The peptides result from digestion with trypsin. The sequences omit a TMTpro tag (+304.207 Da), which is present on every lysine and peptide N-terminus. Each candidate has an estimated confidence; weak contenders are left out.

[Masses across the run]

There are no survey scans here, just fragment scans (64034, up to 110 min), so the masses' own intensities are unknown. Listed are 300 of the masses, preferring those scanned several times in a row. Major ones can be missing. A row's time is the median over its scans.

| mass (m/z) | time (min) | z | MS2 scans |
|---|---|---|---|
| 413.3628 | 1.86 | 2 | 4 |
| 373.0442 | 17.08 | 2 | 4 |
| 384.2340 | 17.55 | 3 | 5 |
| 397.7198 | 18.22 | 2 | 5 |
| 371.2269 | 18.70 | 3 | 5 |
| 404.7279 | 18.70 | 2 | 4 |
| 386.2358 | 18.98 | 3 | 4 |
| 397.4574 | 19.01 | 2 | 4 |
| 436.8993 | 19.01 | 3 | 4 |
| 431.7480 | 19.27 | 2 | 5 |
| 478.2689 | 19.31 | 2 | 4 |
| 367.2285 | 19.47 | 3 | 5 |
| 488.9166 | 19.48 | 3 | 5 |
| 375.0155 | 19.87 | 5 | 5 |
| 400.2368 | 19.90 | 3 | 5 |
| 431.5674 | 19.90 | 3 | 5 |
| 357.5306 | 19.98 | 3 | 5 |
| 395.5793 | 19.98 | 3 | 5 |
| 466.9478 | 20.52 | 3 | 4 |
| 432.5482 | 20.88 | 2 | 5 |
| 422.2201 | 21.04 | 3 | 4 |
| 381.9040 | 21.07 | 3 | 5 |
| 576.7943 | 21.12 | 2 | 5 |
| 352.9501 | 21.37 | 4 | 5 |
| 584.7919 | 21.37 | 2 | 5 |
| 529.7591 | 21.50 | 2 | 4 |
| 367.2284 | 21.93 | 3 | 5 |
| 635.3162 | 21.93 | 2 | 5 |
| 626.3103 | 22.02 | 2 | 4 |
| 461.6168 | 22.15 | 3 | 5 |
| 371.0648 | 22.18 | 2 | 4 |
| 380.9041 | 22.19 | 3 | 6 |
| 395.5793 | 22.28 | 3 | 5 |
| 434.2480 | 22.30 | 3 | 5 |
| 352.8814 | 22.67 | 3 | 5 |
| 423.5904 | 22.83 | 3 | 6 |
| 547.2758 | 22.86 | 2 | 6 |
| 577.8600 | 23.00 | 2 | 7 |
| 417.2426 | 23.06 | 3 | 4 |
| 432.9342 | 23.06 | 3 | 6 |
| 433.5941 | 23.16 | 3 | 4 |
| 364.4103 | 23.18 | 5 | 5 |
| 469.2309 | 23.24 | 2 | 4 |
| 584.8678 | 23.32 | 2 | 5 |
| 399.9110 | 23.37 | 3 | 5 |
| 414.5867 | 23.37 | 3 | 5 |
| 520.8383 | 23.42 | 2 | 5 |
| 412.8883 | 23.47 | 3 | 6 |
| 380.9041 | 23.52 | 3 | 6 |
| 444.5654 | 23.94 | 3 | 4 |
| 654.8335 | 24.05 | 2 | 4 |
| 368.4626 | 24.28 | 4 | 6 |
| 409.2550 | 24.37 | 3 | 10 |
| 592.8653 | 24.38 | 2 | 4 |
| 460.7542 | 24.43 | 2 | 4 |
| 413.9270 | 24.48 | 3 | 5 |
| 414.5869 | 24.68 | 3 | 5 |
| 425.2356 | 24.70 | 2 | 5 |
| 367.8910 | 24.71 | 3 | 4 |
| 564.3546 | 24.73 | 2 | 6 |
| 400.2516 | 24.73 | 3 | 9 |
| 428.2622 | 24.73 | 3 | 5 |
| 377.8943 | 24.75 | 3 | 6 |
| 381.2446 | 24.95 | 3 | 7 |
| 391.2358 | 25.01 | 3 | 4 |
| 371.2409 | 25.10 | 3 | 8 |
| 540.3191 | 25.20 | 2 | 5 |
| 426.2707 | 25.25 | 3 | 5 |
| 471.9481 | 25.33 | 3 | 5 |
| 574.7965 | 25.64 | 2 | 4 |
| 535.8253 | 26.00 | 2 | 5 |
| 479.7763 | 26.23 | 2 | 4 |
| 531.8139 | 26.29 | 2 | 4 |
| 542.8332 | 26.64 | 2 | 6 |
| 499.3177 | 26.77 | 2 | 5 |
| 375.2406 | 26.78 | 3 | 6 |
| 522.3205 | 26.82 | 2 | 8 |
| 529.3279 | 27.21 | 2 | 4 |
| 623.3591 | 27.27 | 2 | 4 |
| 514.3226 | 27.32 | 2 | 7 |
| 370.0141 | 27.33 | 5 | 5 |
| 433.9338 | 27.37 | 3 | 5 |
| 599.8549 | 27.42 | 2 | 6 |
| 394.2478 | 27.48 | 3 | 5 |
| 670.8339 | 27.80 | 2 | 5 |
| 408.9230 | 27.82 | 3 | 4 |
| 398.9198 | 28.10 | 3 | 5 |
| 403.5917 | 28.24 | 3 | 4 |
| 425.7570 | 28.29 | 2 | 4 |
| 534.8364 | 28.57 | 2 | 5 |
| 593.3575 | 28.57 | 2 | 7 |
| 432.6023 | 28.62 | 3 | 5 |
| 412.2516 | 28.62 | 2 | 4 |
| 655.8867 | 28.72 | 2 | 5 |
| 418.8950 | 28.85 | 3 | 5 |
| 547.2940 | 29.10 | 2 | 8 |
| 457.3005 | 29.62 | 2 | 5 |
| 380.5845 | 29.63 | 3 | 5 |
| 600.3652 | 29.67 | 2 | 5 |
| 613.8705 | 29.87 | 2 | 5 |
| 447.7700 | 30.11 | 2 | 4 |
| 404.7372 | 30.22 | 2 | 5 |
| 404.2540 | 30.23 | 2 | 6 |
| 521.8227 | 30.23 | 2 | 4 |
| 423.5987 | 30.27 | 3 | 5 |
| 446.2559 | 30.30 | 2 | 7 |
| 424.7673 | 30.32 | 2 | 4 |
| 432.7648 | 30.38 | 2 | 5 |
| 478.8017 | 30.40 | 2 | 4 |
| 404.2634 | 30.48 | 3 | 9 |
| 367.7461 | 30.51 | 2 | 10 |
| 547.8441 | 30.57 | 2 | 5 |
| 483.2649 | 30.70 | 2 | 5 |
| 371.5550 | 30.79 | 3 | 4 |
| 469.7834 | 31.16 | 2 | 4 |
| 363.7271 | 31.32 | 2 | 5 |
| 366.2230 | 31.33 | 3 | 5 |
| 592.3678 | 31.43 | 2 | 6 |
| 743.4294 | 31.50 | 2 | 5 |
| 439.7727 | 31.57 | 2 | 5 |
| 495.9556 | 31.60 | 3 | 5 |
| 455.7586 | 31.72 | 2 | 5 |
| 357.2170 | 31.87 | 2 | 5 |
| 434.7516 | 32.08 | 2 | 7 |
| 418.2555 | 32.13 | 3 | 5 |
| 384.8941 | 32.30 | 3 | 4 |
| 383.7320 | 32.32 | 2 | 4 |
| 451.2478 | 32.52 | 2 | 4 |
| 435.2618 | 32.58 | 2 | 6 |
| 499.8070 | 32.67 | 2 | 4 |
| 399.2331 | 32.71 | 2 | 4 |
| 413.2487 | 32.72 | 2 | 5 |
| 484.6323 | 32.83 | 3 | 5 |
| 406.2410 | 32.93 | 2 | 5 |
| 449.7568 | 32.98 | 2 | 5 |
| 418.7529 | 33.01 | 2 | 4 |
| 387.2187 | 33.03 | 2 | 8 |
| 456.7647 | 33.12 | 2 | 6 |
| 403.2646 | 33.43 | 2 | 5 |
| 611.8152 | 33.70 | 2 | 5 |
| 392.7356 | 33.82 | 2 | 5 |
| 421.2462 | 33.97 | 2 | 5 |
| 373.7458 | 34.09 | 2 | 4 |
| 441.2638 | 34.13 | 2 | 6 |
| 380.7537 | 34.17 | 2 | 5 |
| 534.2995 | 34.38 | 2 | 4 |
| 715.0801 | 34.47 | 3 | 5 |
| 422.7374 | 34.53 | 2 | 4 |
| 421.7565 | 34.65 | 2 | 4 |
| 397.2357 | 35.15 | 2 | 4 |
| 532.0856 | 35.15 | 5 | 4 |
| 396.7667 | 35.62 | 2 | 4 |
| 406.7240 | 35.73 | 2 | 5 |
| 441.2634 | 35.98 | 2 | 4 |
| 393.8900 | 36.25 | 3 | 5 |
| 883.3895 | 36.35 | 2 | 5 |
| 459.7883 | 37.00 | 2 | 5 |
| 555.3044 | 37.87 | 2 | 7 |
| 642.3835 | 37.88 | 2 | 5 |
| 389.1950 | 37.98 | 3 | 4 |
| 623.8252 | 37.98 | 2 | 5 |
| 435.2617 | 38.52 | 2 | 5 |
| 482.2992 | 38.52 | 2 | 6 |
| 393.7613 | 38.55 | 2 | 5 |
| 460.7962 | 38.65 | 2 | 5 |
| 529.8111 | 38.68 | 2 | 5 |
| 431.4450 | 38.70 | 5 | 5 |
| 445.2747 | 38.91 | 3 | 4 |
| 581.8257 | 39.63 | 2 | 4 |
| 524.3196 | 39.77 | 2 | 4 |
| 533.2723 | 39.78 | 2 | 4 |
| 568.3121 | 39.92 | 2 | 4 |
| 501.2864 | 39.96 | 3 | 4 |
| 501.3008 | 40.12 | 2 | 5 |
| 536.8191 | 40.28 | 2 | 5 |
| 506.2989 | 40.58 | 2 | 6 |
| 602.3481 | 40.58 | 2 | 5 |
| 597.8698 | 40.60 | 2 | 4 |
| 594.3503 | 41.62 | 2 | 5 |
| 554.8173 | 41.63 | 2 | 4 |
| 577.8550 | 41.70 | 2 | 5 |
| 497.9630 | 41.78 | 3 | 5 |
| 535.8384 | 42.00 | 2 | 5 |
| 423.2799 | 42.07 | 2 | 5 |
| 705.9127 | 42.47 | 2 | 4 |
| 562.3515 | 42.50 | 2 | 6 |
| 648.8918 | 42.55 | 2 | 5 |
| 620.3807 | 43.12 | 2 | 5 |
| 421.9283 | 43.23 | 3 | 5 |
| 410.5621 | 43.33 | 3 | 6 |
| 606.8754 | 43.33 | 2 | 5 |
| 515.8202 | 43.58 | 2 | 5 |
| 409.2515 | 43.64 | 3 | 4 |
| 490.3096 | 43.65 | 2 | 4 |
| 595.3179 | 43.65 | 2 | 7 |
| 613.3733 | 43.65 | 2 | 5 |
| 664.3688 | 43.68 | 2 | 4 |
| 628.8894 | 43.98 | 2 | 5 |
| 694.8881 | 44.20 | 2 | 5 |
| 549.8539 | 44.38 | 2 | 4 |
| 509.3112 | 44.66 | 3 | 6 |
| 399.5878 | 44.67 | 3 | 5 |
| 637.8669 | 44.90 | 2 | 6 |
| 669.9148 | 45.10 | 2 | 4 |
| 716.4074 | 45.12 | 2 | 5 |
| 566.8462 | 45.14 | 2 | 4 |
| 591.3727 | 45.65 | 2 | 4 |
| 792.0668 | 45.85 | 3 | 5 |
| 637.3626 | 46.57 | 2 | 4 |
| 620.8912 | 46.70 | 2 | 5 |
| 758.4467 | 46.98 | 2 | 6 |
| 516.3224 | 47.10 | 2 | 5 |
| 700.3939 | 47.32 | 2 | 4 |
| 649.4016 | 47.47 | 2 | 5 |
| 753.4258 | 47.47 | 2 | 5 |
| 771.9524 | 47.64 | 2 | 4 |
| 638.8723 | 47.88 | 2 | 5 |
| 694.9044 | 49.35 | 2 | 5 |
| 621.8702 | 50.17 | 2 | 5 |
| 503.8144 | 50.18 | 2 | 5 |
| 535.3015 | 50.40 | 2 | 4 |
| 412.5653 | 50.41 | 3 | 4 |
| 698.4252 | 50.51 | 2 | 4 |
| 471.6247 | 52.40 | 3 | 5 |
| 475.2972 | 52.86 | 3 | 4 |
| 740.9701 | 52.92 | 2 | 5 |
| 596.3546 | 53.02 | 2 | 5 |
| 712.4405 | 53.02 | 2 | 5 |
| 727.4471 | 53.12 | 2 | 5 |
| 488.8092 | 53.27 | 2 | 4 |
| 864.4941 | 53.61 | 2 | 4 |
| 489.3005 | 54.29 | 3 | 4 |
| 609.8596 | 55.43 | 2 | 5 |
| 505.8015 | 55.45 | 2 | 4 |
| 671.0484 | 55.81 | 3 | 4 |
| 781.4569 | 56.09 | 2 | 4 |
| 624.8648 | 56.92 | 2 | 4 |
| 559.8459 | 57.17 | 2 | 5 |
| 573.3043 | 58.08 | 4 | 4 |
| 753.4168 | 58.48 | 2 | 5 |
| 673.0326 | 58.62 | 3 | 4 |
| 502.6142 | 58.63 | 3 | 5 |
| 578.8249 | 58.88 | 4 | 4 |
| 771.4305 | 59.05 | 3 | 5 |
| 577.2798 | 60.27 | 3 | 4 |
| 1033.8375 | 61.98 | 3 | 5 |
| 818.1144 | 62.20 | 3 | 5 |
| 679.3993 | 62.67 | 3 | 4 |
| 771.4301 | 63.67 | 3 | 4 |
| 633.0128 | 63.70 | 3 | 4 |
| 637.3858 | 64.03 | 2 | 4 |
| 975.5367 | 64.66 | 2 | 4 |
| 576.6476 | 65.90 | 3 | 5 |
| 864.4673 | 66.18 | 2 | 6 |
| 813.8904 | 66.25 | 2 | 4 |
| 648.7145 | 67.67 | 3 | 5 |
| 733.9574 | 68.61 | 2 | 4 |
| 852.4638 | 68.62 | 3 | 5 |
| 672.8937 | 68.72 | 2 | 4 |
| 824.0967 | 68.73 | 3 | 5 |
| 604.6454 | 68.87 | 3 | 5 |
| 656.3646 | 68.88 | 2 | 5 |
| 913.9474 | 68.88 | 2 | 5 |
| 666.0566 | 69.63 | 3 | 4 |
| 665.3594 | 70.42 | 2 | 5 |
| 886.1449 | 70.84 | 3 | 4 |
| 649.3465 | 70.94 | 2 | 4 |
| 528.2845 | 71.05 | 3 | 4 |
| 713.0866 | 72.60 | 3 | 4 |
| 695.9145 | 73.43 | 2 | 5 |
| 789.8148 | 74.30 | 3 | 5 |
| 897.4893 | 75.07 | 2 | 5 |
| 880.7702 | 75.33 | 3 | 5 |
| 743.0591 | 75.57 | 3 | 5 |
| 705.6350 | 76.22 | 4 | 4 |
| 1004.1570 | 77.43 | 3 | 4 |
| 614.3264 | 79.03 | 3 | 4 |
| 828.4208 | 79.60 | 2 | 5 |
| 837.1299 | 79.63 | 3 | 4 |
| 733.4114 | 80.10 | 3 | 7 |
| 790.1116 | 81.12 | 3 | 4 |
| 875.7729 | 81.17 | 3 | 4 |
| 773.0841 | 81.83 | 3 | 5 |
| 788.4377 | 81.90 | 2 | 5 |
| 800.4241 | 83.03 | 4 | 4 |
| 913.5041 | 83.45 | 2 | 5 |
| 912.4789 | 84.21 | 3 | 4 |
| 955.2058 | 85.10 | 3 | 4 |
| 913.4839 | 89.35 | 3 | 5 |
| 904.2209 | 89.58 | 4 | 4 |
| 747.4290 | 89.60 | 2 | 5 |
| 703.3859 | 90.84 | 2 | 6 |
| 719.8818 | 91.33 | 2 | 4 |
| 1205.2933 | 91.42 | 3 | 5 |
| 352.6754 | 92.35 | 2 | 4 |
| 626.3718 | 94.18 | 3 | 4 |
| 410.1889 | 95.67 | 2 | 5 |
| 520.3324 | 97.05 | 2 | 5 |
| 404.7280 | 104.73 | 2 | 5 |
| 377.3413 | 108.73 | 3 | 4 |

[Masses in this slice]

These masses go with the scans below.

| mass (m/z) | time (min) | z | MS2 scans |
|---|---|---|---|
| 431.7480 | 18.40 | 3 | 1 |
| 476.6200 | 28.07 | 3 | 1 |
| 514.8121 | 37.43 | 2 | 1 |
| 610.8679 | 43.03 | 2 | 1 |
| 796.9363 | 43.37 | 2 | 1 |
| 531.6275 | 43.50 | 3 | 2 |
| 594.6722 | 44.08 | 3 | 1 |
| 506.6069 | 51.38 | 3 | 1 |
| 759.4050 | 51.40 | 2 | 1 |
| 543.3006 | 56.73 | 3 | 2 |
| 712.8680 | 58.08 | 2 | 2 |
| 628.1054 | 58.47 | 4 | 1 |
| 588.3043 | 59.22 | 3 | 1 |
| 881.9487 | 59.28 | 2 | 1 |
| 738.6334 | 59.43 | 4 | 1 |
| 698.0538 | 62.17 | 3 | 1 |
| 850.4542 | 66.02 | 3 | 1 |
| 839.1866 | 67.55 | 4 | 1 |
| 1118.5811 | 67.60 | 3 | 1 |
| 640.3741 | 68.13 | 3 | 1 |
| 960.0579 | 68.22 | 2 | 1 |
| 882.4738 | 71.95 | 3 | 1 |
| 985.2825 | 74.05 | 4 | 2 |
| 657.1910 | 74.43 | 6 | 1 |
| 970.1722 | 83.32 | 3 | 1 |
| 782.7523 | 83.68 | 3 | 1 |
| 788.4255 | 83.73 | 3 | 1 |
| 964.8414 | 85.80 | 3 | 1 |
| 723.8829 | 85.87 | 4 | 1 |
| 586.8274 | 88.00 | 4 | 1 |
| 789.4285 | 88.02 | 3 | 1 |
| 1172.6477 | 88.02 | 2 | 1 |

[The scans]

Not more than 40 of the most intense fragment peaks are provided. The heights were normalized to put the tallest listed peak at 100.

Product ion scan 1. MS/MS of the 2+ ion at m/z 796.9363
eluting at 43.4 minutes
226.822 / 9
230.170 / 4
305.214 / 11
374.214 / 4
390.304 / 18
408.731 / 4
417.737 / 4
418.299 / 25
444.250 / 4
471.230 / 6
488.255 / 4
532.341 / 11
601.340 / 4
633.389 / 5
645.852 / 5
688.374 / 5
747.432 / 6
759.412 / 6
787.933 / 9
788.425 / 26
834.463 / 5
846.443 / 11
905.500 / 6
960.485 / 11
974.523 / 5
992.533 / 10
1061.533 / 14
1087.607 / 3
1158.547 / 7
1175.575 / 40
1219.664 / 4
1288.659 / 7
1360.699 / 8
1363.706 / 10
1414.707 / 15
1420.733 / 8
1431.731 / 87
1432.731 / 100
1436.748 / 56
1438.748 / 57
Peaks accounted for:
305.214  tag ion
374.214  y3
390.304  a1
418.299  b1
471.230  y4-17
488.255  y4
532.341  b2
601.340  y5
633.389  b3
688.374  y6
747.432  b4
759.412  y7
787.933  precursor-18^2
788.425  precursor-17^2
834.463  b5
846.443  y8
905.500  b6
960.485  y9
974.523  b7-18
992.533  b7
1061.533  y10
1087.607  b8-18
1158.547  y11-17
1175.575  y11
1219.664  b9
Shortlist:
1. INTNSASLNAQR | 99%

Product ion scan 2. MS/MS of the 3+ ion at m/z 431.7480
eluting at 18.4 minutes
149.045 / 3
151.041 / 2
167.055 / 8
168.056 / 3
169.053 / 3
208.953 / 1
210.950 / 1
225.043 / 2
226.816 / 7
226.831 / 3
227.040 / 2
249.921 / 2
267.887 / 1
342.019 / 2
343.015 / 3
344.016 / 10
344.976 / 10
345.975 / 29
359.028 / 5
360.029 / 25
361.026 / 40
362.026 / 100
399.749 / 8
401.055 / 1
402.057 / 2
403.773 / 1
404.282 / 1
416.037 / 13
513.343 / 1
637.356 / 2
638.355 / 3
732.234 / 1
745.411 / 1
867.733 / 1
Peaks accounted for: nothing assigned
Shortlist: no reliable match

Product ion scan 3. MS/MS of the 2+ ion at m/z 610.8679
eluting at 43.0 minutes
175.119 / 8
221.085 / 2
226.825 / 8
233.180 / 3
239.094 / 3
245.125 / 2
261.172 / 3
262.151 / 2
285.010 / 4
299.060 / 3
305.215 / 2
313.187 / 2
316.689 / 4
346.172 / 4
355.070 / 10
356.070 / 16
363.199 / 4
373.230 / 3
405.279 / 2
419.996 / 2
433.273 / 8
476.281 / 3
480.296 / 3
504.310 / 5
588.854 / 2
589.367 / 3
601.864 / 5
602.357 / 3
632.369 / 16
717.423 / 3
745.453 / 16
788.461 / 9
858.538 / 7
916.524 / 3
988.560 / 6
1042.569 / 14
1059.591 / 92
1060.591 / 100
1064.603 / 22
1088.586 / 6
Peaks accounted for:
175.119  y1
245.125  y2-17
262.151  y2
305.215  tag ion
313.187  internal AQL
346.172  y3-17
363.199  y3
405.279  a1
433.273  b1
476.281  y4
504.310  b2
589.367  y5
601.864  precursor-18^2
602.357  precursor-17^2
632.369  b3
717.423  y6
745.453  b4
788.461  y7
858.538  b5
Shortlist:
1. QAQLITSR | 99%

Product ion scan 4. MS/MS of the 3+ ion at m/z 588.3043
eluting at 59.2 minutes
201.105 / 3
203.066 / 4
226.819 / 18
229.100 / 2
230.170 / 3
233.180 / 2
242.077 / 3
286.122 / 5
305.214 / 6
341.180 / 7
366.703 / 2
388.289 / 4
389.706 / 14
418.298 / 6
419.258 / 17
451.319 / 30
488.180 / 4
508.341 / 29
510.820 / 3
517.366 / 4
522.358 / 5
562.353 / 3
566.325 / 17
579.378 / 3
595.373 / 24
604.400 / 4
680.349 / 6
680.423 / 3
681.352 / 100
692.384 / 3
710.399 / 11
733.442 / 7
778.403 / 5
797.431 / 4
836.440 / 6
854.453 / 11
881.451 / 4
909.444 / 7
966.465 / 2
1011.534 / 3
Peaks accounted for:
201.105  internal PM-28
203.066  internal SD
229.100  internal PM
286.122  internal PMG
305.214  tag ion
419.258  b1
451.319  y1
488.180  internal PMGSD
508.341  y2
566.325  b2
595.373  y3
681.352  b3
692.384  y4-18
710.399  y4
778.403  b4
797.431  y5
836.440  y6-18
854.453  y6
881.451  a5
909.444  b5
966.465  b6
Shortlist:
1. NFDPMGSDSGK | 99%

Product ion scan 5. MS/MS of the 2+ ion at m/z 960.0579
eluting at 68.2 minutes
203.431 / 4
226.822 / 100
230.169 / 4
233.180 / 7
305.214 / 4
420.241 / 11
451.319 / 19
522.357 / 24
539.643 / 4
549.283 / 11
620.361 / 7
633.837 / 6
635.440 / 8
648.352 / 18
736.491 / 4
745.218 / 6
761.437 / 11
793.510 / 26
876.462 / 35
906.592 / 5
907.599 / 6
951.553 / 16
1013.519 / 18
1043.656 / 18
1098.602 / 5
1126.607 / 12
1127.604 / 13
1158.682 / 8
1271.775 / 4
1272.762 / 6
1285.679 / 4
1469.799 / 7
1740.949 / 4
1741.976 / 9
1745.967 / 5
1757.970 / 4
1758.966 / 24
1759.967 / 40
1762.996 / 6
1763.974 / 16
Peaks accounted for:
305.214  tag ion
420.241  b1
451.319  y1
522.357  y2
549.283  b2
620.361  a3
633.837  b9-18^2
635.440  y3
648.352  b3
736.491  y4
761.437  b4
793.510  y5
876.462  b5
906.592  y6
951.553  precursor-17^2
1013.519  b6
1043.656  y7
1126.607  b7
1127.604  b7 M+1
1158.682  y8
1271.775  y9
Shortlist:
1. DEVIDHLGTIAK | 99%

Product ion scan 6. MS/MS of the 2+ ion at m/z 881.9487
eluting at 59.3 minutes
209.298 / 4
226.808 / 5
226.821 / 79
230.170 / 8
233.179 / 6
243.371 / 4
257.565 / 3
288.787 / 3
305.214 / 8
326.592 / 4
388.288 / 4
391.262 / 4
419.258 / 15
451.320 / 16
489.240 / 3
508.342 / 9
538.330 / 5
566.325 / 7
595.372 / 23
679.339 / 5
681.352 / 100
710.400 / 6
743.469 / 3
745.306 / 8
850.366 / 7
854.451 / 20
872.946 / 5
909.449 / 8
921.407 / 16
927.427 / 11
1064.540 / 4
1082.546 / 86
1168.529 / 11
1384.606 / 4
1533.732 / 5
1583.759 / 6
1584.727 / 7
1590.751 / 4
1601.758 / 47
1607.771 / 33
Same neutral mass as scan 4, in a different charge state and at about the same time. Recurring here: scan 4's b2, b3, b5, y1, y2, y3, y4 and y6.
Peaks accounted for:
305.214  tag ion
391.262  a1
419.258  b1
451.320  y1
508.342  y2
538.330  a2
566.325  b2
595.372  y3
681.352  b3
710.400  y4
854.451  y6
872.946  precursor-18^2
909.449  b5
1064.540  y8-18
1082.546  y8
1168.529  b8
Shortlist:
1. NFDPMGSDSGK | 99%

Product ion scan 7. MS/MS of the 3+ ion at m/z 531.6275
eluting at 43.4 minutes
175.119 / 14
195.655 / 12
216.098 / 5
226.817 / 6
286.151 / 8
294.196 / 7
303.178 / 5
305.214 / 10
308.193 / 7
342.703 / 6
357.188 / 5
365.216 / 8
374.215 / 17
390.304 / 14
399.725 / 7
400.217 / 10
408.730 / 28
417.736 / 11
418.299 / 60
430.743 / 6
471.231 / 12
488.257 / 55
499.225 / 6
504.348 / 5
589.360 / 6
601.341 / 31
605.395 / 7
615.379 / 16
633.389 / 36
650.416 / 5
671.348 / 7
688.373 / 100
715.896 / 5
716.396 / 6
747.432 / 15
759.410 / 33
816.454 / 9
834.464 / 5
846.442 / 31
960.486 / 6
The same neutral mass as scan 1, at another charge and at about the same time. The peaks in common include that scan's b5, y3, y4, y5, y6, y7, y8 and y9.
Peaks accounted for:
175.119  y1
216.098  internal NT
286.151  y2-17
303.178  y2
305.214  tag ion
357.188  y3-17
374.215  y3
390.304  a1
418.299  b1
471.231  y4-17
488.257  y4
504.348  a2
601.341  y5
605.395  a3
615.379  b3-18
633.389  b3
671.348  y6-17
688.373  y6
747.432  b4
759.410  y7
816.454  b5-18
834.464  b5
846.442  y8
960.486  y9
Shortlist:
1. INTNSASLNAQR | 99%

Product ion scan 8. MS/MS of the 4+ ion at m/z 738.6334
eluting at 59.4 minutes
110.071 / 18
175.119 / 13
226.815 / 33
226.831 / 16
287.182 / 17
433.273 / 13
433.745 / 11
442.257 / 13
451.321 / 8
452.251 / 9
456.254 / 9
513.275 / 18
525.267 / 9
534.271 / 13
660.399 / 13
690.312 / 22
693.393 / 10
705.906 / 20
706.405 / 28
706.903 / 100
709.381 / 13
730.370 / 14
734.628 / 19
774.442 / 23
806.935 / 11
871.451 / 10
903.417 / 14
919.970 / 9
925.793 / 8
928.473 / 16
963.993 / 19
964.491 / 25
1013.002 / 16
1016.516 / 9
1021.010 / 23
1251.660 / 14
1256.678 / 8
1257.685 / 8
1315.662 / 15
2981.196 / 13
Peaks accounted for:
110.071  imm. H
175.119  y1
433.273  b1
456.254  b5^2
513.275  b6^2
660.399  b3
774.442  b4
806.935  y14^2
871.451  y15^2
928.473  y16^2
963.993  y17^2
964.491  y17^2 M+1
1021.010  y18^2
Shortlist:
1. QINNHNANEAINHGFALVTEERR | 90%

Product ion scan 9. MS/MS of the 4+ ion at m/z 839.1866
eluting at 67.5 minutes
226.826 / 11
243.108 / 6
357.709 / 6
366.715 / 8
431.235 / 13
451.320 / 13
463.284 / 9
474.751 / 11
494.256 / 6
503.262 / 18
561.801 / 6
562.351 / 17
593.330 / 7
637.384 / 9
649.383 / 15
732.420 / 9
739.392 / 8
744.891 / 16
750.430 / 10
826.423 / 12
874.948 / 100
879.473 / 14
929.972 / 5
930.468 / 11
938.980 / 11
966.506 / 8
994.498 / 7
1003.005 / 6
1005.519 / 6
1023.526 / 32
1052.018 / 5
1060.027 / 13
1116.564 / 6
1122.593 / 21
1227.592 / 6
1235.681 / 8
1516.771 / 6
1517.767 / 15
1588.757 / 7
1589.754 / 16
Peaks accounted for:
243.108  internal NQ
451.320  y1
463.284  b2
562.351  b3
637.384  y3
649.383  b4
732.420  b5-18
744.891  y10^2
750.430  b5
826.423  y11^2
874.948  y12^2
879.473  b6
929.972  y13-18^2
930.468  y13-17^2
938.980  y13^2
966.506  b7
994.498  y14-17^2
1003.005  y14^2
1005.519  b8-18
1023.526  b8
1060.027  y15^2
1116.564  y16^2
1122.593  b9
1235.681  b10
Shortlist:
1. GTVSTESGVLNQQPYGFNTRFEGEK | 99%

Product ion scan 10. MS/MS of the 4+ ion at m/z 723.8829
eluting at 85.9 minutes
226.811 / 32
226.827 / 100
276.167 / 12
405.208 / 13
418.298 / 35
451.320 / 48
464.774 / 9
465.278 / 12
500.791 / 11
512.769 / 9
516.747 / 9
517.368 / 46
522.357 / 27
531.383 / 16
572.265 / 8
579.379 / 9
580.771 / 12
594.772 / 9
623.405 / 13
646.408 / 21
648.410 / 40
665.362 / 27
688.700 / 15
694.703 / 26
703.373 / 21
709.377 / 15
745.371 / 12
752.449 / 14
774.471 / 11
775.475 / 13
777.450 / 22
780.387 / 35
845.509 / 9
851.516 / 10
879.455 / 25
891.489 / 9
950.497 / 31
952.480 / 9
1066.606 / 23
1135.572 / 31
Peaks accounted for:
276.167  y2
405.208  y3
418.298  b1
517.368  b2
648.410  b3
665.362  y5
777.450  b4
780.387  y6
879.455  y7
891.489  b5
950.497  y8
1135.572  y10
Shortlist:
1. LVMENDQVVLPSQGQAVDFLETR | 99%

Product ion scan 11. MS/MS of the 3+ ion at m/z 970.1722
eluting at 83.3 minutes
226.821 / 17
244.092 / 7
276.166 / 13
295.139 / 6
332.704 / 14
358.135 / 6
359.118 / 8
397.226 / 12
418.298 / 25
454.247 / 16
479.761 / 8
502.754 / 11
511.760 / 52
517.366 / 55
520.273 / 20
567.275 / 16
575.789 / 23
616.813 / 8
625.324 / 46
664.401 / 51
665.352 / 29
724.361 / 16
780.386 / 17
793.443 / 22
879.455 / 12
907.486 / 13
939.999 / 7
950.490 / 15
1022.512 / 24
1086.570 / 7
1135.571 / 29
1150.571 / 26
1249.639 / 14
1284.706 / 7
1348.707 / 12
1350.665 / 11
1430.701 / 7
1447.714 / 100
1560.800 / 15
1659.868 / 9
Compared with scan 10, the neutral mass is about 15.99 Da heavier. Shared peaks include scan 10's b1, b2, y2, y6, y7, y8 and y10. Moved by the same mass: that scan's b3 to 664.401, b4 to 793.443, b5 to 907.486.
Peaks accounted for:
244.092  internal EN
276.166  y2
358.135  internal NDQ
359.118  internal END
418.298  b1
517.366  b2
664.401  b3
724.361  y13^2
780.386  y6
793.443  b4
879.455  y7
907.486  b5
950.490  y8
1022.512  b6
1086.570  b7-64
1135.571  y10
1150.571  b7
1249.639  b8
1284.706  b9-64
1348.707  b9
1350.665  y12
1447.714  y13
1560.800  y14
1659.868  y15
Shortlist:
1. LVM[+15.9949]ENDQVVLPSQGQAVDFLETR | 99%

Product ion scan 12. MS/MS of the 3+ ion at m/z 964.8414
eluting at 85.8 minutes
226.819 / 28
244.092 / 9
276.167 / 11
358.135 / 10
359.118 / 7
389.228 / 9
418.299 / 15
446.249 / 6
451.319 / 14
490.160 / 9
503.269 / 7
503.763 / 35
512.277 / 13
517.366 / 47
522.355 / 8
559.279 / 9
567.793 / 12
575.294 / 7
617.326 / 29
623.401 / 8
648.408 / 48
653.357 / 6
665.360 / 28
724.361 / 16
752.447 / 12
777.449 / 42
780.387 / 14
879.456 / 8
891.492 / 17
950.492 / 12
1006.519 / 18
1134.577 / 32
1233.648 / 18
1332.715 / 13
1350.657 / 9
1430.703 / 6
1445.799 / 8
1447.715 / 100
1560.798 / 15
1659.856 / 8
Same neutral mass as scan 10, at another charge and at about the same time. Shared peaks include scan 10's b3, b4, b5, y2, y5, y6, y7 and y8.
Peaks accounted for:
244.092  internal EN
276.167  y2
358.135  internal NDQ
359.118  internal END
418.299  b1
490.160  internal MEND
517.366  b2
648.408  b3
665.360  y5
724.361  y13^2
777.449  b4
780.387  y6
879.456  y7
891.492  b5
950.492  y8
1006.519  b6
1134.577  b7
1233.648  b8
1332.715  b9
1350.657  y12
1445.799  b10
1447.715  y13
1560.798  y14
1659.856  y15
Shortlist:
1. LVMENDQVVLPSQGQAVDFLETR | 99%

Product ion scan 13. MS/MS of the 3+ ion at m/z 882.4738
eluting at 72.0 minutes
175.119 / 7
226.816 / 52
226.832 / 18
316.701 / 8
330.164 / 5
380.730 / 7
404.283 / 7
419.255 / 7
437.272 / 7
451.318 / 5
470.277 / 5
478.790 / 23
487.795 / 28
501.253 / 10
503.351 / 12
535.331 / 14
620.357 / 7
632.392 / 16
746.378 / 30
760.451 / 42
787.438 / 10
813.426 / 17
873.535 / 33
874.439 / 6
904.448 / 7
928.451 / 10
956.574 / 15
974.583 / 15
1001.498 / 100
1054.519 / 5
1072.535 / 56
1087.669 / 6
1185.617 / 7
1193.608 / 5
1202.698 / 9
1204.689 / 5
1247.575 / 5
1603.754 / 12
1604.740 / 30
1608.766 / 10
Peaks accounted for:
175.119  y1
330.164  internal TLD
404.283  b1
501.253  y11^2
503.351  b2
632.392  b3
746.378  y8
760.451  b4
873.535  b5
904.448  y10
956.574  b6-18
974.583  b6
1001.498  y11
1054.519  y12-18
1072.535  y12
1087.669  b7
1185.617  y13
1202.698  b8
Shortlist:
1. VVEQITLDGSNIAPSAPAAASSSR | 99%
Apparently also in the isolation window: NVGFDDQLYFSR, 2+, precursor 882.95. Ions: y6 813.426, y7 928.451, b8 1193.608, y10 1247.575

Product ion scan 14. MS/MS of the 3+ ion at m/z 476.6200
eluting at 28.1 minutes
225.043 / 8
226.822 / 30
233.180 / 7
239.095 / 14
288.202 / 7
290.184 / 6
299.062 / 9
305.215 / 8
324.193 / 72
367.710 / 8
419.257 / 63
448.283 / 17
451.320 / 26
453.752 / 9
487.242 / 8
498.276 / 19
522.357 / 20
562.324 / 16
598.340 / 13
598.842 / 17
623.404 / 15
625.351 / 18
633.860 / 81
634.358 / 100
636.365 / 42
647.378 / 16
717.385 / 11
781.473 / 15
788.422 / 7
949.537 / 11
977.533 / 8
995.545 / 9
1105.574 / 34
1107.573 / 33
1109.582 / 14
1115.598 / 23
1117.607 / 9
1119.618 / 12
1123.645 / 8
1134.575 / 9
Peaks accounted for:
305.215  tag ion
324.193  b3^2
367.710  b4^2
451.320  y1
453.752  b6^2
522.357  y2
623.404  y3
647.378  b3
717.385  b4-17
781.473  y5
788.422  b5-17
949.537  a7
977.533  b7
Shortlist:
1. RADSATAK | 99%

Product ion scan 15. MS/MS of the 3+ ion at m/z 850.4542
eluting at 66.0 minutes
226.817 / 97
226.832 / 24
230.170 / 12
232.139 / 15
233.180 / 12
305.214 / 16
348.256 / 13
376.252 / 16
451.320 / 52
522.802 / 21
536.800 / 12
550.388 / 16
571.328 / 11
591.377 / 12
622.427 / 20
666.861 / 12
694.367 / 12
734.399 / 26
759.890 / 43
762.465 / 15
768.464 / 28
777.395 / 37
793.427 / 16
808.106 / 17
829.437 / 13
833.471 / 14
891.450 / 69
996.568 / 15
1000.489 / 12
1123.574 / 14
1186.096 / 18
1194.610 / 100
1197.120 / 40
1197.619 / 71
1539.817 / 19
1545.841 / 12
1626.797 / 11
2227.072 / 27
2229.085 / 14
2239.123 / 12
Peaks accounted for:
305.214  tag ion
348.256  a1
376.252  b1
451.320  y1
550.388  y2
762.465  b5
768.464  y4
777.395  b11^2
891.450  b13^2
996.568  y6
1000.489  b15^2
Shortlist:
1. ASLSVYNNREDIDSMVK | 90%

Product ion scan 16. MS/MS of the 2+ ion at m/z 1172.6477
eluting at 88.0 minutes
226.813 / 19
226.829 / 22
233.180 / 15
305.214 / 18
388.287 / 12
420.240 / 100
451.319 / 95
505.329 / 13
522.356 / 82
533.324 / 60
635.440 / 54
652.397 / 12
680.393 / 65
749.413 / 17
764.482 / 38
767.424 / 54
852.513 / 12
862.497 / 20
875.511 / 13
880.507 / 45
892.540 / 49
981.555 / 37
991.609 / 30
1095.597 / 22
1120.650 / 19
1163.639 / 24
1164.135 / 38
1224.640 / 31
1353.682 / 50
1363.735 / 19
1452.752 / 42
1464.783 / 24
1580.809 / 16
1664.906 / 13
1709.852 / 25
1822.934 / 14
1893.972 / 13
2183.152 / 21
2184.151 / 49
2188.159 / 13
Peaks accounted for:
305.214  tag ion
420.240  b1
451.319  y1
505.329  a2
522.356  y2
533.324  b2
635.440  y3
652.397  a3
680.393  b3
749.413  b4-18
764.482  y4
767.424  b4
852.513  a5
862.497  b5-18
875.511  y5-17
880.507  b5
892.540  y5
981.555  b6
991.609  y6
1095.597  b7
1120.650  y7
1163.639  precursor-18^2
1164.135  precursor-17^2
1224.640  b8
1353.682  b9
1363.735  y9
1452.752  b10
1464.783  y10
1580.809  b11
1664.906  y12
1709.852  b12
1822.934  b13
1893.972  b14
Shortlist:
1. DIFSLTNEEVQELAK | 99%

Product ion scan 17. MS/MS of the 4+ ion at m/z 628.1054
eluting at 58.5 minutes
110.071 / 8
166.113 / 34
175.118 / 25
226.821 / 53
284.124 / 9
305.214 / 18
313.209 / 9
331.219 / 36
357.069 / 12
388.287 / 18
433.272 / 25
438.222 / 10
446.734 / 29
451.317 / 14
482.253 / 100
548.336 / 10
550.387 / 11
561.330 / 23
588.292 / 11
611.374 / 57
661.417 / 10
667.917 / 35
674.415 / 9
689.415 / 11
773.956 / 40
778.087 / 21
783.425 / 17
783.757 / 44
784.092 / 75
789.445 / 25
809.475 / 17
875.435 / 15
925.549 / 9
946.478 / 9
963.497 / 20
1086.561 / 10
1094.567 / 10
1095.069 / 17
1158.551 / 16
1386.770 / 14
Peaks accounted for:
166.113  y2^2
175.118  y1
284.124  internal PDA
305.214  tag ion
313.209  y2-18
331.219  y2
433.272  b1
438.222  y7-17^2
446.734  y7^2
482.253  y8^2
548.336  internal DK
561.330  b2
588.292  y10^2
611.374  b5^2
661.417  internal LDK
667.917  b6^2
674.415  b3
773.956  b8^2
789.445  b4
809.475  b9^2
875.435  y7-17
946.478  y8-17
963.497  y8
1158.551  y10-17
Shortlist:
1. QQLDKLPDAPYVSDRR | 99%

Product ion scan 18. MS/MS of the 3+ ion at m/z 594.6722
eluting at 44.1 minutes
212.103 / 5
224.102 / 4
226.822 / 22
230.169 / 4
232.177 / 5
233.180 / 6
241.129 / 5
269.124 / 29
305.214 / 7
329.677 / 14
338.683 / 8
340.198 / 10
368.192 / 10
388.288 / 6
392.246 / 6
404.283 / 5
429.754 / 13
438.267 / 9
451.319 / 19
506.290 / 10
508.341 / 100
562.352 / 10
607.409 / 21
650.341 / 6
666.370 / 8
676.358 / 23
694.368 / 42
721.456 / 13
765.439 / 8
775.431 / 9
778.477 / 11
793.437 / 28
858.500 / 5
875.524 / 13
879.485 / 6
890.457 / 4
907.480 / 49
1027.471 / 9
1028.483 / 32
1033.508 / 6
Peaks accounted for:
212.103  internal NP
269.124  internal NPG
305.214  tag ion
368.192  internal VNPG
392.246  b1
429.754  y6-17^2
438.267  y6^2
451.319  y1
506.290  b2
508.341  y2
607.409  y3
666.370  a4
676.358  b4-18
694.368  b4
721.456  y4
765.439  a5
775.431  b5-18
778.477  y5
793.437  b5
858.500  y6-17
875.524  y6
879.485  a6
890.457  b6-17
907.480  b6
Shortlist:
1. SNSTVNPGNVGK | 99%

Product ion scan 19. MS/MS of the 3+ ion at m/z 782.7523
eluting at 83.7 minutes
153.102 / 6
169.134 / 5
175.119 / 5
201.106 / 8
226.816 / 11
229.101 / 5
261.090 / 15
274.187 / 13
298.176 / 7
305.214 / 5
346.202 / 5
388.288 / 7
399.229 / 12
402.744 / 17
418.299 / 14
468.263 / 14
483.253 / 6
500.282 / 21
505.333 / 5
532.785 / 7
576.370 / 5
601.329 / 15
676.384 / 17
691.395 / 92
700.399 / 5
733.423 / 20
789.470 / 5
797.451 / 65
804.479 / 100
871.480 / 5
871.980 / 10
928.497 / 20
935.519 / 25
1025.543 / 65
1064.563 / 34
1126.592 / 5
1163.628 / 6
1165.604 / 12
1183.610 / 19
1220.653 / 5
Peaks accounted for:
175.119  y1
201.106  internal PM-28
229.101  internal PM
261.090  internal ME
274.187  y2
298.176  internal PVT
305.214  tag ion
399.229  y7^2
418.299  b1
483.253  y4-17
500.282  y4
505.333  b2
576.370  b3
601.329  y5
691.395  b4
700.399  y6
797.451  y7
804.479  b5
928.497  y8
935.519  b6
1025.543  y9
1064.563  b7
1126.592  y10
1163.628  b8
1165.604  y11-18
1183.610  y11
1220.653  b9
Shortlist:
1. ISADIMEVGTPMPVTPEVR | 99%

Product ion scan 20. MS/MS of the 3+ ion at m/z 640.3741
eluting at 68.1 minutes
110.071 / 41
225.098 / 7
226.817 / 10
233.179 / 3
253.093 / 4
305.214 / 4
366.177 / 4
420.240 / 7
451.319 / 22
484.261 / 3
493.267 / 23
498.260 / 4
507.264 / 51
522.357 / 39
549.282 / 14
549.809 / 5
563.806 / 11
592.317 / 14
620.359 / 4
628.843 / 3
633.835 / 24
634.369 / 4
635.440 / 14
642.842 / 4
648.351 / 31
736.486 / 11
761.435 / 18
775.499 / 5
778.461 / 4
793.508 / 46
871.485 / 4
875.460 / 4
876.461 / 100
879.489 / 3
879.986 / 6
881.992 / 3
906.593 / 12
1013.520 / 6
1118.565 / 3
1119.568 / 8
Same neutral mass as scan 5, in a different charge state and at about the same time. The peaks in common include scan 5's b5, b6, y1, y2, y3, y4, y5 and y6.
Peaks accounted for:
110.071  imm. H
225.098  internal DH-28
253.093  internal DH
305.214  tag ion
366.177  internal IDH
420.240  b1
451.319  y1
498.260  b6-18^2
507.264  b6^2
522.357  y2
549.282  b2
563.806  b7^2
592.317  b8^2
620.359  a3
633.835  b9-18^2
634.369  precursor-18^3
635.440  y3
642.842  b9^2
648.351  b3
736.486  y4
761.435  b4
775.499  y5-18
793.508  y5
876.461  b5
906.593  y6
1013.520  b6
Shortlist:
1. DEVIDHLGTIAK | 99%

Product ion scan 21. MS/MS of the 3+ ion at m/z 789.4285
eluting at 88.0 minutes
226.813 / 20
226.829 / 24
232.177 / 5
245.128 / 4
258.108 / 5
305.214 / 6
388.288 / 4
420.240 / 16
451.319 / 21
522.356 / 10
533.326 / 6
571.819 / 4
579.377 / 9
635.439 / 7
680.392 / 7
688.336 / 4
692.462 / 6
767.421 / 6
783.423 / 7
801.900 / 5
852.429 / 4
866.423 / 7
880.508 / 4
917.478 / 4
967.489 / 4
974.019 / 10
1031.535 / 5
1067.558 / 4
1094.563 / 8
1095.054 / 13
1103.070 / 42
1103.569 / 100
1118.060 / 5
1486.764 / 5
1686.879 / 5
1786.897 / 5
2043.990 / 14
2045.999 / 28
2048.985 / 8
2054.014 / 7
Relative to scan 16, this peptide measures about 21.98 Da heavier. Shared peaks include that scan's b1, b2, b3, b4, b5, y1, y2 and y3. Moved by the same mass: that scan's y10 to 1486.764, y12 to 1686.879.
Peaks accounted for:
305.214  tag ion
420.240  b1
451.319  y1
522.356  y2
533.326  b2
571.819  y7^2
635.439  y3
680.392  b3
767.421  b4
783.423  precursor-18^3
880.508  b5
917.478  y13^2
974.019  y14^2
1486.764  y10
1686.879  y12
Shortlist:
1. DIFSLTNEEVQELAK with a sodium ion in place of a proton (+21.982 Da) (unlocalised) | 90%

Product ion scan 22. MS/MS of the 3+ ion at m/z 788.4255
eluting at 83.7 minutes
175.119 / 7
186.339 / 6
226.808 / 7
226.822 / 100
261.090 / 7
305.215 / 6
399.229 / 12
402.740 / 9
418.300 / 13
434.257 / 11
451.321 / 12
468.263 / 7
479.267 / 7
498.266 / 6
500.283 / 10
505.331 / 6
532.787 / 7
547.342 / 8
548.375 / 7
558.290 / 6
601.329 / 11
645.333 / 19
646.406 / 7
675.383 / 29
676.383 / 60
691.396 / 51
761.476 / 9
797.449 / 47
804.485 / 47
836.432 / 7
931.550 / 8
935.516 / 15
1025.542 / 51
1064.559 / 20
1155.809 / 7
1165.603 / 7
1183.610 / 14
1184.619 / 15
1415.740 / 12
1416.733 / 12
Peaks accounted for:
175.119  y1
305.215  tag ion
399.229  y7^2
418.300  b1
500.283  y4
505.331  b2
548.375  a3
601.329  y5
691.396  b4
797.449  y7
804.485  b5
836.432  y15^2
935.516  b6
1064.559  b7
Shortlist:
1. ISADIMEVGTPM[+15.9949]PVTPEVR picked at isotope +1 | 50%
2. ISADIM[+15.9949]EVGTPMPVTPEVR picked at isotope +1 | 35%
Localization is not certain.

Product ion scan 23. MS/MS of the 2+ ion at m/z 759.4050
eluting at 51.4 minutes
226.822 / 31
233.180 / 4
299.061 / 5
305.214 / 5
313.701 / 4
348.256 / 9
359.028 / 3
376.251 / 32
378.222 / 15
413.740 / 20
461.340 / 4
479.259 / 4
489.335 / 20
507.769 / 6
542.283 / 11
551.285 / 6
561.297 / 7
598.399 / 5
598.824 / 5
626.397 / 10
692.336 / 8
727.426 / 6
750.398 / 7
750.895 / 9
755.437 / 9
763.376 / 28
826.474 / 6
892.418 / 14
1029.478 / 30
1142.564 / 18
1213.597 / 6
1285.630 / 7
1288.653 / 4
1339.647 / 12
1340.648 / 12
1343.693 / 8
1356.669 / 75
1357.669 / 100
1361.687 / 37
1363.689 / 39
Peaks accounted for:
305.214  tag ion
348.256  a1
376.251  b1
413.740  b5^2
461.340  a2
479.259  b6^2
489.335  b2
507.769  b7^2
542.283  b8-18^2
551.285  b8^2
561.297  y5
598.399  a3
598.824  b9-18^2
626.397  b3
692.336  y6
750.398  precursor-18^2
750.895  precursor-17^2
755.437  b4
763.376  y7
826.474  b5
892.418  y8
1029.478  y9
1142.564  y10
1343.693  b10
Shortlist:
1. AIHEAMGSLER | 99%

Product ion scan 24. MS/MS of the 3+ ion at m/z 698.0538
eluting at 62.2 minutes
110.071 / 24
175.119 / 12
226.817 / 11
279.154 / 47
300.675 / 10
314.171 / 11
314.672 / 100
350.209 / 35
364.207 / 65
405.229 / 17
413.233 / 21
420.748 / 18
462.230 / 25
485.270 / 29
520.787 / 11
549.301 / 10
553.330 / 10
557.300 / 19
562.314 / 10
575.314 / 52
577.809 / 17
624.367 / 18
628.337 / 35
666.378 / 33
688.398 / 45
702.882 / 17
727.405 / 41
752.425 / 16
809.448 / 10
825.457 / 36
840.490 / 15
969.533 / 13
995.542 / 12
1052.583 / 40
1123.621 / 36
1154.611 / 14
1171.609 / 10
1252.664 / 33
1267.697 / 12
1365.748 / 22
Peaks accounted for:
110.071  imm. H
175.119  y1
279.154  b2^2
314.171  internal LEA
314.672  b3^2
364.207  b4^2
413.233  y7^2
420.748  b5^2
462.230  y4
485.270  b6^2
520.787  b7^2
549.301  b8^2
557.300  b2
562.314  y11^2
575.314  y5
577.809  b9^2
628.337  b3
688.398  y6
702.882  b11^2
727.405  b4
825.457  y7
840.490  b5
969.533  b6
1052.583  y10
1123.621  y11
1154.611  b9
1252.664  y12
1267.697  b10
1365.748  y13
Shortlist:
1. HDAVLEAGGLHIIGTER | 99%

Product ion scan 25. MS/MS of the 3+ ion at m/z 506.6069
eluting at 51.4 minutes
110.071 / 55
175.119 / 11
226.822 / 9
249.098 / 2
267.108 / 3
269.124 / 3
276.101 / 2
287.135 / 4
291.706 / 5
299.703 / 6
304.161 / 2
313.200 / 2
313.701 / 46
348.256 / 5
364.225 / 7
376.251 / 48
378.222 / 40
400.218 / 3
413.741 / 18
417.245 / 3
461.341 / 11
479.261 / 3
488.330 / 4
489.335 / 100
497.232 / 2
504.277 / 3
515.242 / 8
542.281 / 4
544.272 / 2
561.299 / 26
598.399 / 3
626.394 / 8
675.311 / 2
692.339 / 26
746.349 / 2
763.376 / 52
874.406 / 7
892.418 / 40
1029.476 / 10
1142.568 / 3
The same neutral mass as scan 23, at another charge and at about the same time. Shared peaks include that scan's b5^2, b6^2, y5, y6, y7, y8, y9 and y10.
Peaks accounted for:
110.071  imm. H
175.119  y1
249.098  internal HE-18
267.108  internal HE
276.101  internal MGS
287.135  y2-17
304.161  y2
313.701  b3^2
348.256  a1
376.251  b1
378.222  b4^2
400.218  y3-17
413.741  b5^2
417.245  y3
461.341  a2
479.261  b6^2
489.335  b2
504.277  y4
515.242  y9^2
542.281  b8-18^2
544.272  y5-17
561.299  y5
598.399  a3
626.394  b3
675.311  y6-17
692.339  y6
746.349  y7-17
763.376  y7
874.406  y8-18
892.418  y8
1029.476  y9
1142.568  y10
Shortlist:
1. AIHEAMGSLER | 99%

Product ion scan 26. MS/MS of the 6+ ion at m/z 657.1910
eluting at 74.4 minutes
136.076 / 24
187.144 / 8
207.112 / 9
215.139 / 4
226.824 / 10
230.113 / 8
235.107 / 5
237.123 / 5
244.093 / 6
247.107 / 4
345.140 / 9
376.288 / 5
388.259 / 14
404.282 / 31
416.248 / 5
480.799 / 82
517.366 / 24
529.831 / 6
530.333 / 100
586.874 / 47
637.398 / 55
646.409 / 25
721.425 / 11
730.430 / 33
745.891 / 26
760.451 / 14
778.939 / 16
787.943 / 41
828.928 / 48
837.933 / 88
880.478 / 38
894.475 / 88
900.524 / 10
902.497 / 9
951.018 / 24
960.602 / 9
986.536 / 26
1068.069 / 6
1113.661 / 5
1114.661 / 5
Peaks accounted for:
136.076  imm. Y
187.144  internal TL-28
207.112  internal AY-28
215.139  internal TL
226.824  y3^3
230.113  internal TQ
235.107  internal AY
244.093  internal EN
345.140  internal TQD
376.288  a1
388.259  y4^2
404.282  b1
480.799  y6^2
517.366  b2
530.333  y7^2
586.874  y8^2
637.398  y9^2
646.409  b3
721.425  y11-18^2
730.430  y11^2
745.891  b11^2
760.451  b4
778.939  y12-18^2
787.943  y12^2
828.928  b13-18^2
837.933  b13^2
894.475  b14^2
902.497  y14^2
951.018  b15^2
986.536  b16^2
1068.069  b17^2
Shortlist:
1. VLENAEGDRTTPSIIAYTQDGETLVGQPAKR | 99%

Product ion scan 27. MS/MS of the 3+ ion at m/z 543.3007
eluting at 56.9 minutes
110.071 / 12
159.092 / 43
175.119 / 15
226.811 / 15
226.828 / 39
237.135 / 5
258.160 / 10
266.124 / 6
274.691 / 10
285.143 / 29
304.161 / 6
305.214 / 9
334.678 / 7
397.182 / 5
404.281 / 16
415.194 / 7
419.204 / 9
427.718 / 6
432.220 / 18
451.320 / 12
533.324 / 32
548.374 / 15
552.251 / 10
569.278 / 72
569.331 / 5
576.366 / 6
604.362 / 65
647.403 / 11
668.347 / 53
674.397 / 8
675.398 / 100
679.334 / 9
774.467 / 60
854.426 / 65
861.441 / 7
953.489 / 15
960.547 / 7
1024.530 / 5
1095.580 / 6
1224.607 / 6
Peaks accounted for:
110.071  imm. H
159.092  imm. W
175.119  y1
237.135  internal VH
266.124  internal HQ
285.143  y4^2
304.161  y2
305.214  tag ion
334.678  y5^2
404.281  b1
415.194  y3-17
419.204  y6-17^2
427.718  y6^2
432.220  y3
533.324  b2
552.251  y4-17
569.278  y4
576.366  a3
604.362  b3
647.403  a4
668.347  y5
675.398  b4
774.467  b5
854.426  y6
953.489  y7
960.547  b6
1024.530  y8
1224.607  y10
Shortlist:
1. VEAAVWVHQER | 99%

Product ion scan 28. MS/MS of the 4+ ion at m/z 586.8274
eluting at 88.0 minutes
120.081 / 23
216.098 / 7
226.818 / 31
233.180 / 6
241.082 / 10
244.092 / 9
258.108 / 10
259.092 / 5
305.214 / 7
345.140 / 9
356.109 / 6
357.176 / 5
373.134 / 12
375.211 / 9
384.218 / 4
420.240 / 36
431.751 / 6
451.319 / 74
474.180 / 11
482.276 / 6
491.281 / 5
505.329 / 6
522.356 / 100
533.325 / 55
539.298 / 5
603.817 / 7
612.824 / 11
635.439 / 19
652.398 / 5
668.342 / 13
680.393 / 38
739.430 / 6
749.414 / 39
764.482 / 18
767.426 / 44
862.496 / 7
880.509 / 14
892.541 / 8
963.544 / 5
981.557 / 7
Same neutral mass as scan 16, in a different charge state and at about the same time. Recurring here: that scan's b4, b5, b6, y1, y2, y3, y4 and y5.
Peaks accounted for:
120.081  imm. F
216.098  internal TN
241.082  internal EE-18
244.092  internal NE
258.108  internal QE
259.092  internal EE
305.214  tag ion
345.140  internal TNE
357.176  internal EVQ
373.134  internal NEE
420.240  b1
451.319  y1
474.180  internal TNEE
505.329  a2
522.356  y2
533.325  b2
635.439  y3
652.398  a3
680.393  b3
739.430  a4
749.414  b4-18
764.482  y4
767.426  b4
862.496  b5-18
880.509  b5
892.541  y5
963.544  b6-18
981.557  b6
Shortlist:
1. DIFSLTNEEVQELAK | 99%

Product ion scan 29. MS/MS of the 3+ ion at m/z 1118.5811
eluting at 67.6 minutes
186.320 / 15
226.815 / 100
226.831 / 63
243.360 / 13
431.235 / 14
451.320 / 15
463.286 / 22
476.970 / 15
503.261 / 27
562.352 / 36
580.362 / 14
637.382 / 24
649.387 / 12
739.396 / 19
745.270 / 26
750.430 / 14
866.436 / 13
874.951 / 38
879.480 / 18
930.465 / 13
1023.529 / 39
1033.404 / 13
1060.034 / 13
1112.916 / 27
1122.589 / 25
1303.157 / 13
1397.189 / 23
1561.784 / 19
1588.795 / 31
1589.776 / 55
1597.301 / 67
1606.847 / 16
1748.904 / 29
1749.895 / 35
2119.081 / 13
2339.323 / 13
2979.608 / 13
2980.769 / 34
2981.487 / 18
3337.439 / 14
Same neutral mass as scan 9, in a different charge state and at about the same time. Shared peaks include that scan's b5, b6, b8, b9, y1, y3, y12^2 and y15^2.
Peaks accounted for:
451.320  y1
463.286  b2
562.352  b3
580.362  y2
637.382  y3
649.387  b4
750.430  b5
866.436  y12-17^2
874.951  y12^2
879.480  b6
930.465  y13-17^2
1023.529  b8
1060.034  y15^2
1112.916  precursor-17^3
1122.589  b9
1588.795  b13-17
1748.904  y12
1749.895  y12 M+1
2119.081  y15
Shortlist:
1. GTVSTESGVLNQQPYGFNTRFEGEK | 99%

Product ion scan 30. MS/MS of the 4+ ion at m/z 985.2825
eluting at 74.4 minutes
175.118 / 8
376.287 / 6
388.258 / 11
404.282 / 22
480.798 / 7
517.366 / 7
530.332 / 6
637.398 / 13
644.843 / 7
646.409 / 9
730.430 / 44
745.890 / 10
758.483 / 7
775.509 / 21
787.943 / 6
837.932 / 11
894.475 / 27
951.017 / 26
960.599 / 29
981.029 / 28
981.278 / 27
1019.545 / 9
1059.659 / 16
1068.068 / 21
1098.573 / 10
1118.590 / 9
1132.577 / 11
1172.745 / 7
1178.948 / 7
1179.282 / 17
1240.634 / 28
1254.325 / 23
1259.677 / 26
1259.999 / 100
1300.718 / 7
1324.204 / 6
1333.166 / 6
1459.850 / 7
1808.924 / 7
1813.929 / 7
Same neutral mass as scan 26, at another charge and at about the same time. Shared peaks include that scan's b15^2, b17^2, y4^2, y6^2, y7^2, y9^2, y11^2 and y12^2.
Peaks accounted for:
175.118  y1
376.287  a1
388.258  y4^2
404.282  b1
480.798  y6^2
517.366  b2
530.332  y7^2
637.398  y9^2
644.843  b9^2
646.409  b3
730.430  y11^2
745.890  b11^2
758.483  y4-17
775.509  y4
787.943  y12^2
837.932  b13^2
894.475  b14^2
951.017  b15^2
981.029  precursor-17^4
981.278  precursor-17^4 M+1
1019.545  y16^2
1059.659  y7
1068.068  b17^2
1118.590  b18^2
1132.577  b8
1172.745  y8
1178.948  y30^3
1179.282  y30^3 M+1
1333.166  b22^2
1459.850  y11
Shortlist:
1. VLENAEGDRTTPSIIAYTQDGETLVGQPAKR | 99%

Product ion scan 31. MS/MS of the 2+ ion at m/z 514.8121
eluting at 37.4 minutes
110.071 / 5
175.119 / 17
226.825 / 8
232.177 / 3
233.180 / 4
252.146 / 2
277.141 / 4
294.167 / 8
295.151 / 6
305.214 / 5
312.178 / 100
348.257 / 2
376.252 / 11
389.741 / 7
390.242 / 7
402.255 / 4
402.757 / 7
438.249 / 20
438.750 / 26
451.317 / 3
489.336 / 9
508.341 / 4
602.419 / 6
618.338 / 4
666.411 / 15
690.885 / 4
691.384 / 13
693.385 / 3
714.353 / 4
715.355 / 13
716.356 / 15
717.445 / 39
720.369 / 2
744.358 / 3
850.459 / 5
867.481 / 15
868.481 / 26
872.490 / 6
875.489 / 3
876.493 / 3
Peaks accounted for: nothing assigned
Shortlist: no confident match

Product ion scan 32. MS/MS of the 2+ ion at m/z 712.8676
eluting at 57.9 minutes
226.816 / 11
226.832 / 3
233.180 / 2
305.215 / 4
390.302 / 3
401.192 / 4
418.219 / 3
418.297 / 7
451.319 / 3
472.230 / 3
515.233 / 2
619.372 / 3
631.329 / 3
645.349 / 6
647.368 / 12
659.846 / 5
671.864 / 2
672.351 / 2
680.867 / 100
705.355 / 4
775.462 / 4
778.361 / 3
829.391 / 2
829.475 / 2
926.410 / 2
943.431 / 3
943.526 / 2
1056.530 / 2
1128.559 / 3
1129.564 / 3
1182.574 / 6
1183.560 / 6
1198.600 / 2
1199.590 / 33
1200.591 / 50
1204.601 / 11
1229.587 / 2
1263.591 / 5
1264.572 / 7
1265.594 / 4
Peaks accounted for:
305.215  tag ion
390.302  a1
401.192  y3-17
418.219  y3
418.297  b1
515.233  y4-17
619.372  a3
631.329  y5
647.368  b3
680.867  precursor-64^2
778.361  y6
829.391  y7-64
829.475  b5-64
943.431  y8-64
Shortlist:
1. LNDM[+15.9949]VNWGR | 90%

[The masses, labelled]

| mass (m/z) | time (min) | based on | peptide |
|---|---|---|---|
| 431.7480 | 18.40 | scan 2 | unknown |
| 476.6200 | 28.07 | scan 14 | RADSATAK |
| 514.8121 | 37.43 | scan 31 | unknown |
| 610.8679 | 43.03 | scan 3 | QAQLITSR |
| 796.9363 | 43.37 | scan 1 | INTNSASLNAQR |
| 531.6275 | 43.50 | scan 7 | INTNSASLNAQR |
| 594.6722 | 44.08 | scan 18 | SNSTVNPGNVGK |
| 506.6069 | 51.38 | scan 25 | AIHEAMGSLER |
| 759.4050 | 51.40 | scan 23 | AIHEAMGSLER |
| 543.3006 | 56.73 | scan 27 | VEAAVWVHQER |
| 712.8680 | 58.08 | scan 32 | LNDM[+15.9949]VNWGR |
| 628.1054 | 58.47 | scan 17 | QQLDKLPDAPYVSDRR |
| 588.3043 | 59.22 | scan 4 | NFDPMGSDSGK |
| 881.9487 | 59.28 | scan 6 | NFDPMGSDSGK |
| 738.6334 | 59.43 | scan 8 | QINNHNANEAINHGFALVTEERR |
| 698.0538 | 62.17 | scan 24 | HDAVLEAGGLHIIGTER |
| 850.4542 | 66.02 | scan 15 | ASLSVYNNREDIDSMVK |
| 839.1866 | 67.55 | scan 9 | GTVSTESGVLNQQPYGFNTRFEGEK |
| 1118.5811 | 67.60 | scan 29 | GTVSTESGVLNQQPYGFNTRFEGEK |
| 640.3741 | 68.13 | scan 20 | DEVIDHLGTIAK |
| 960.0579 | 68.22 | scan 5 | DEVIDHLGTIAK |
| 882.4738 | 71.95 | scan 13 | VVEQITLDGSNIAPSAPAAASSSR |
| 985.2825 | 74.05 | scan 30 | VLENAEGDRTTPSIIAYTQDGETLVGQPAKR |
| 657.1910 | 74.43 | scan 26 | VLENAEGDRTTPSIIAYTQDGETLVGQPAKR |
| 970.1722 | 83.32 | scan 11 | LVM[+15.9949]ENDQVVLPSQGQAVDFLETR |
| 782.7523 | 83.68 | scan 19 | ISADIMEVGTPMPVTPEVR |
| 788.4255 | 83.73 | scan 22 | ISADIMEVGTPM[+15.9949]PVTPEVR picked at isotope +1 (site uncertain) |
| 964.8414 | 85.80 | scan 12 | LVMENDQVVLPSQGQAVDFLETR |
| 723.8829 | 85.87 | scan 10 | LVMENDQVVLPSQGQAVDFLETR |
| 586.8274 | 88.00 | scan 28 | DIFSLTNEEVQELAK |
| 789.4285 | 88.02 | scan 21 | DIFSLTNEEVQELAK plus a sodium ion in place of a proton (+21.982 Da), site not determined |
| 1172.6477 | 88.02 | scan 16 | DIFSLTNEEVQELAK |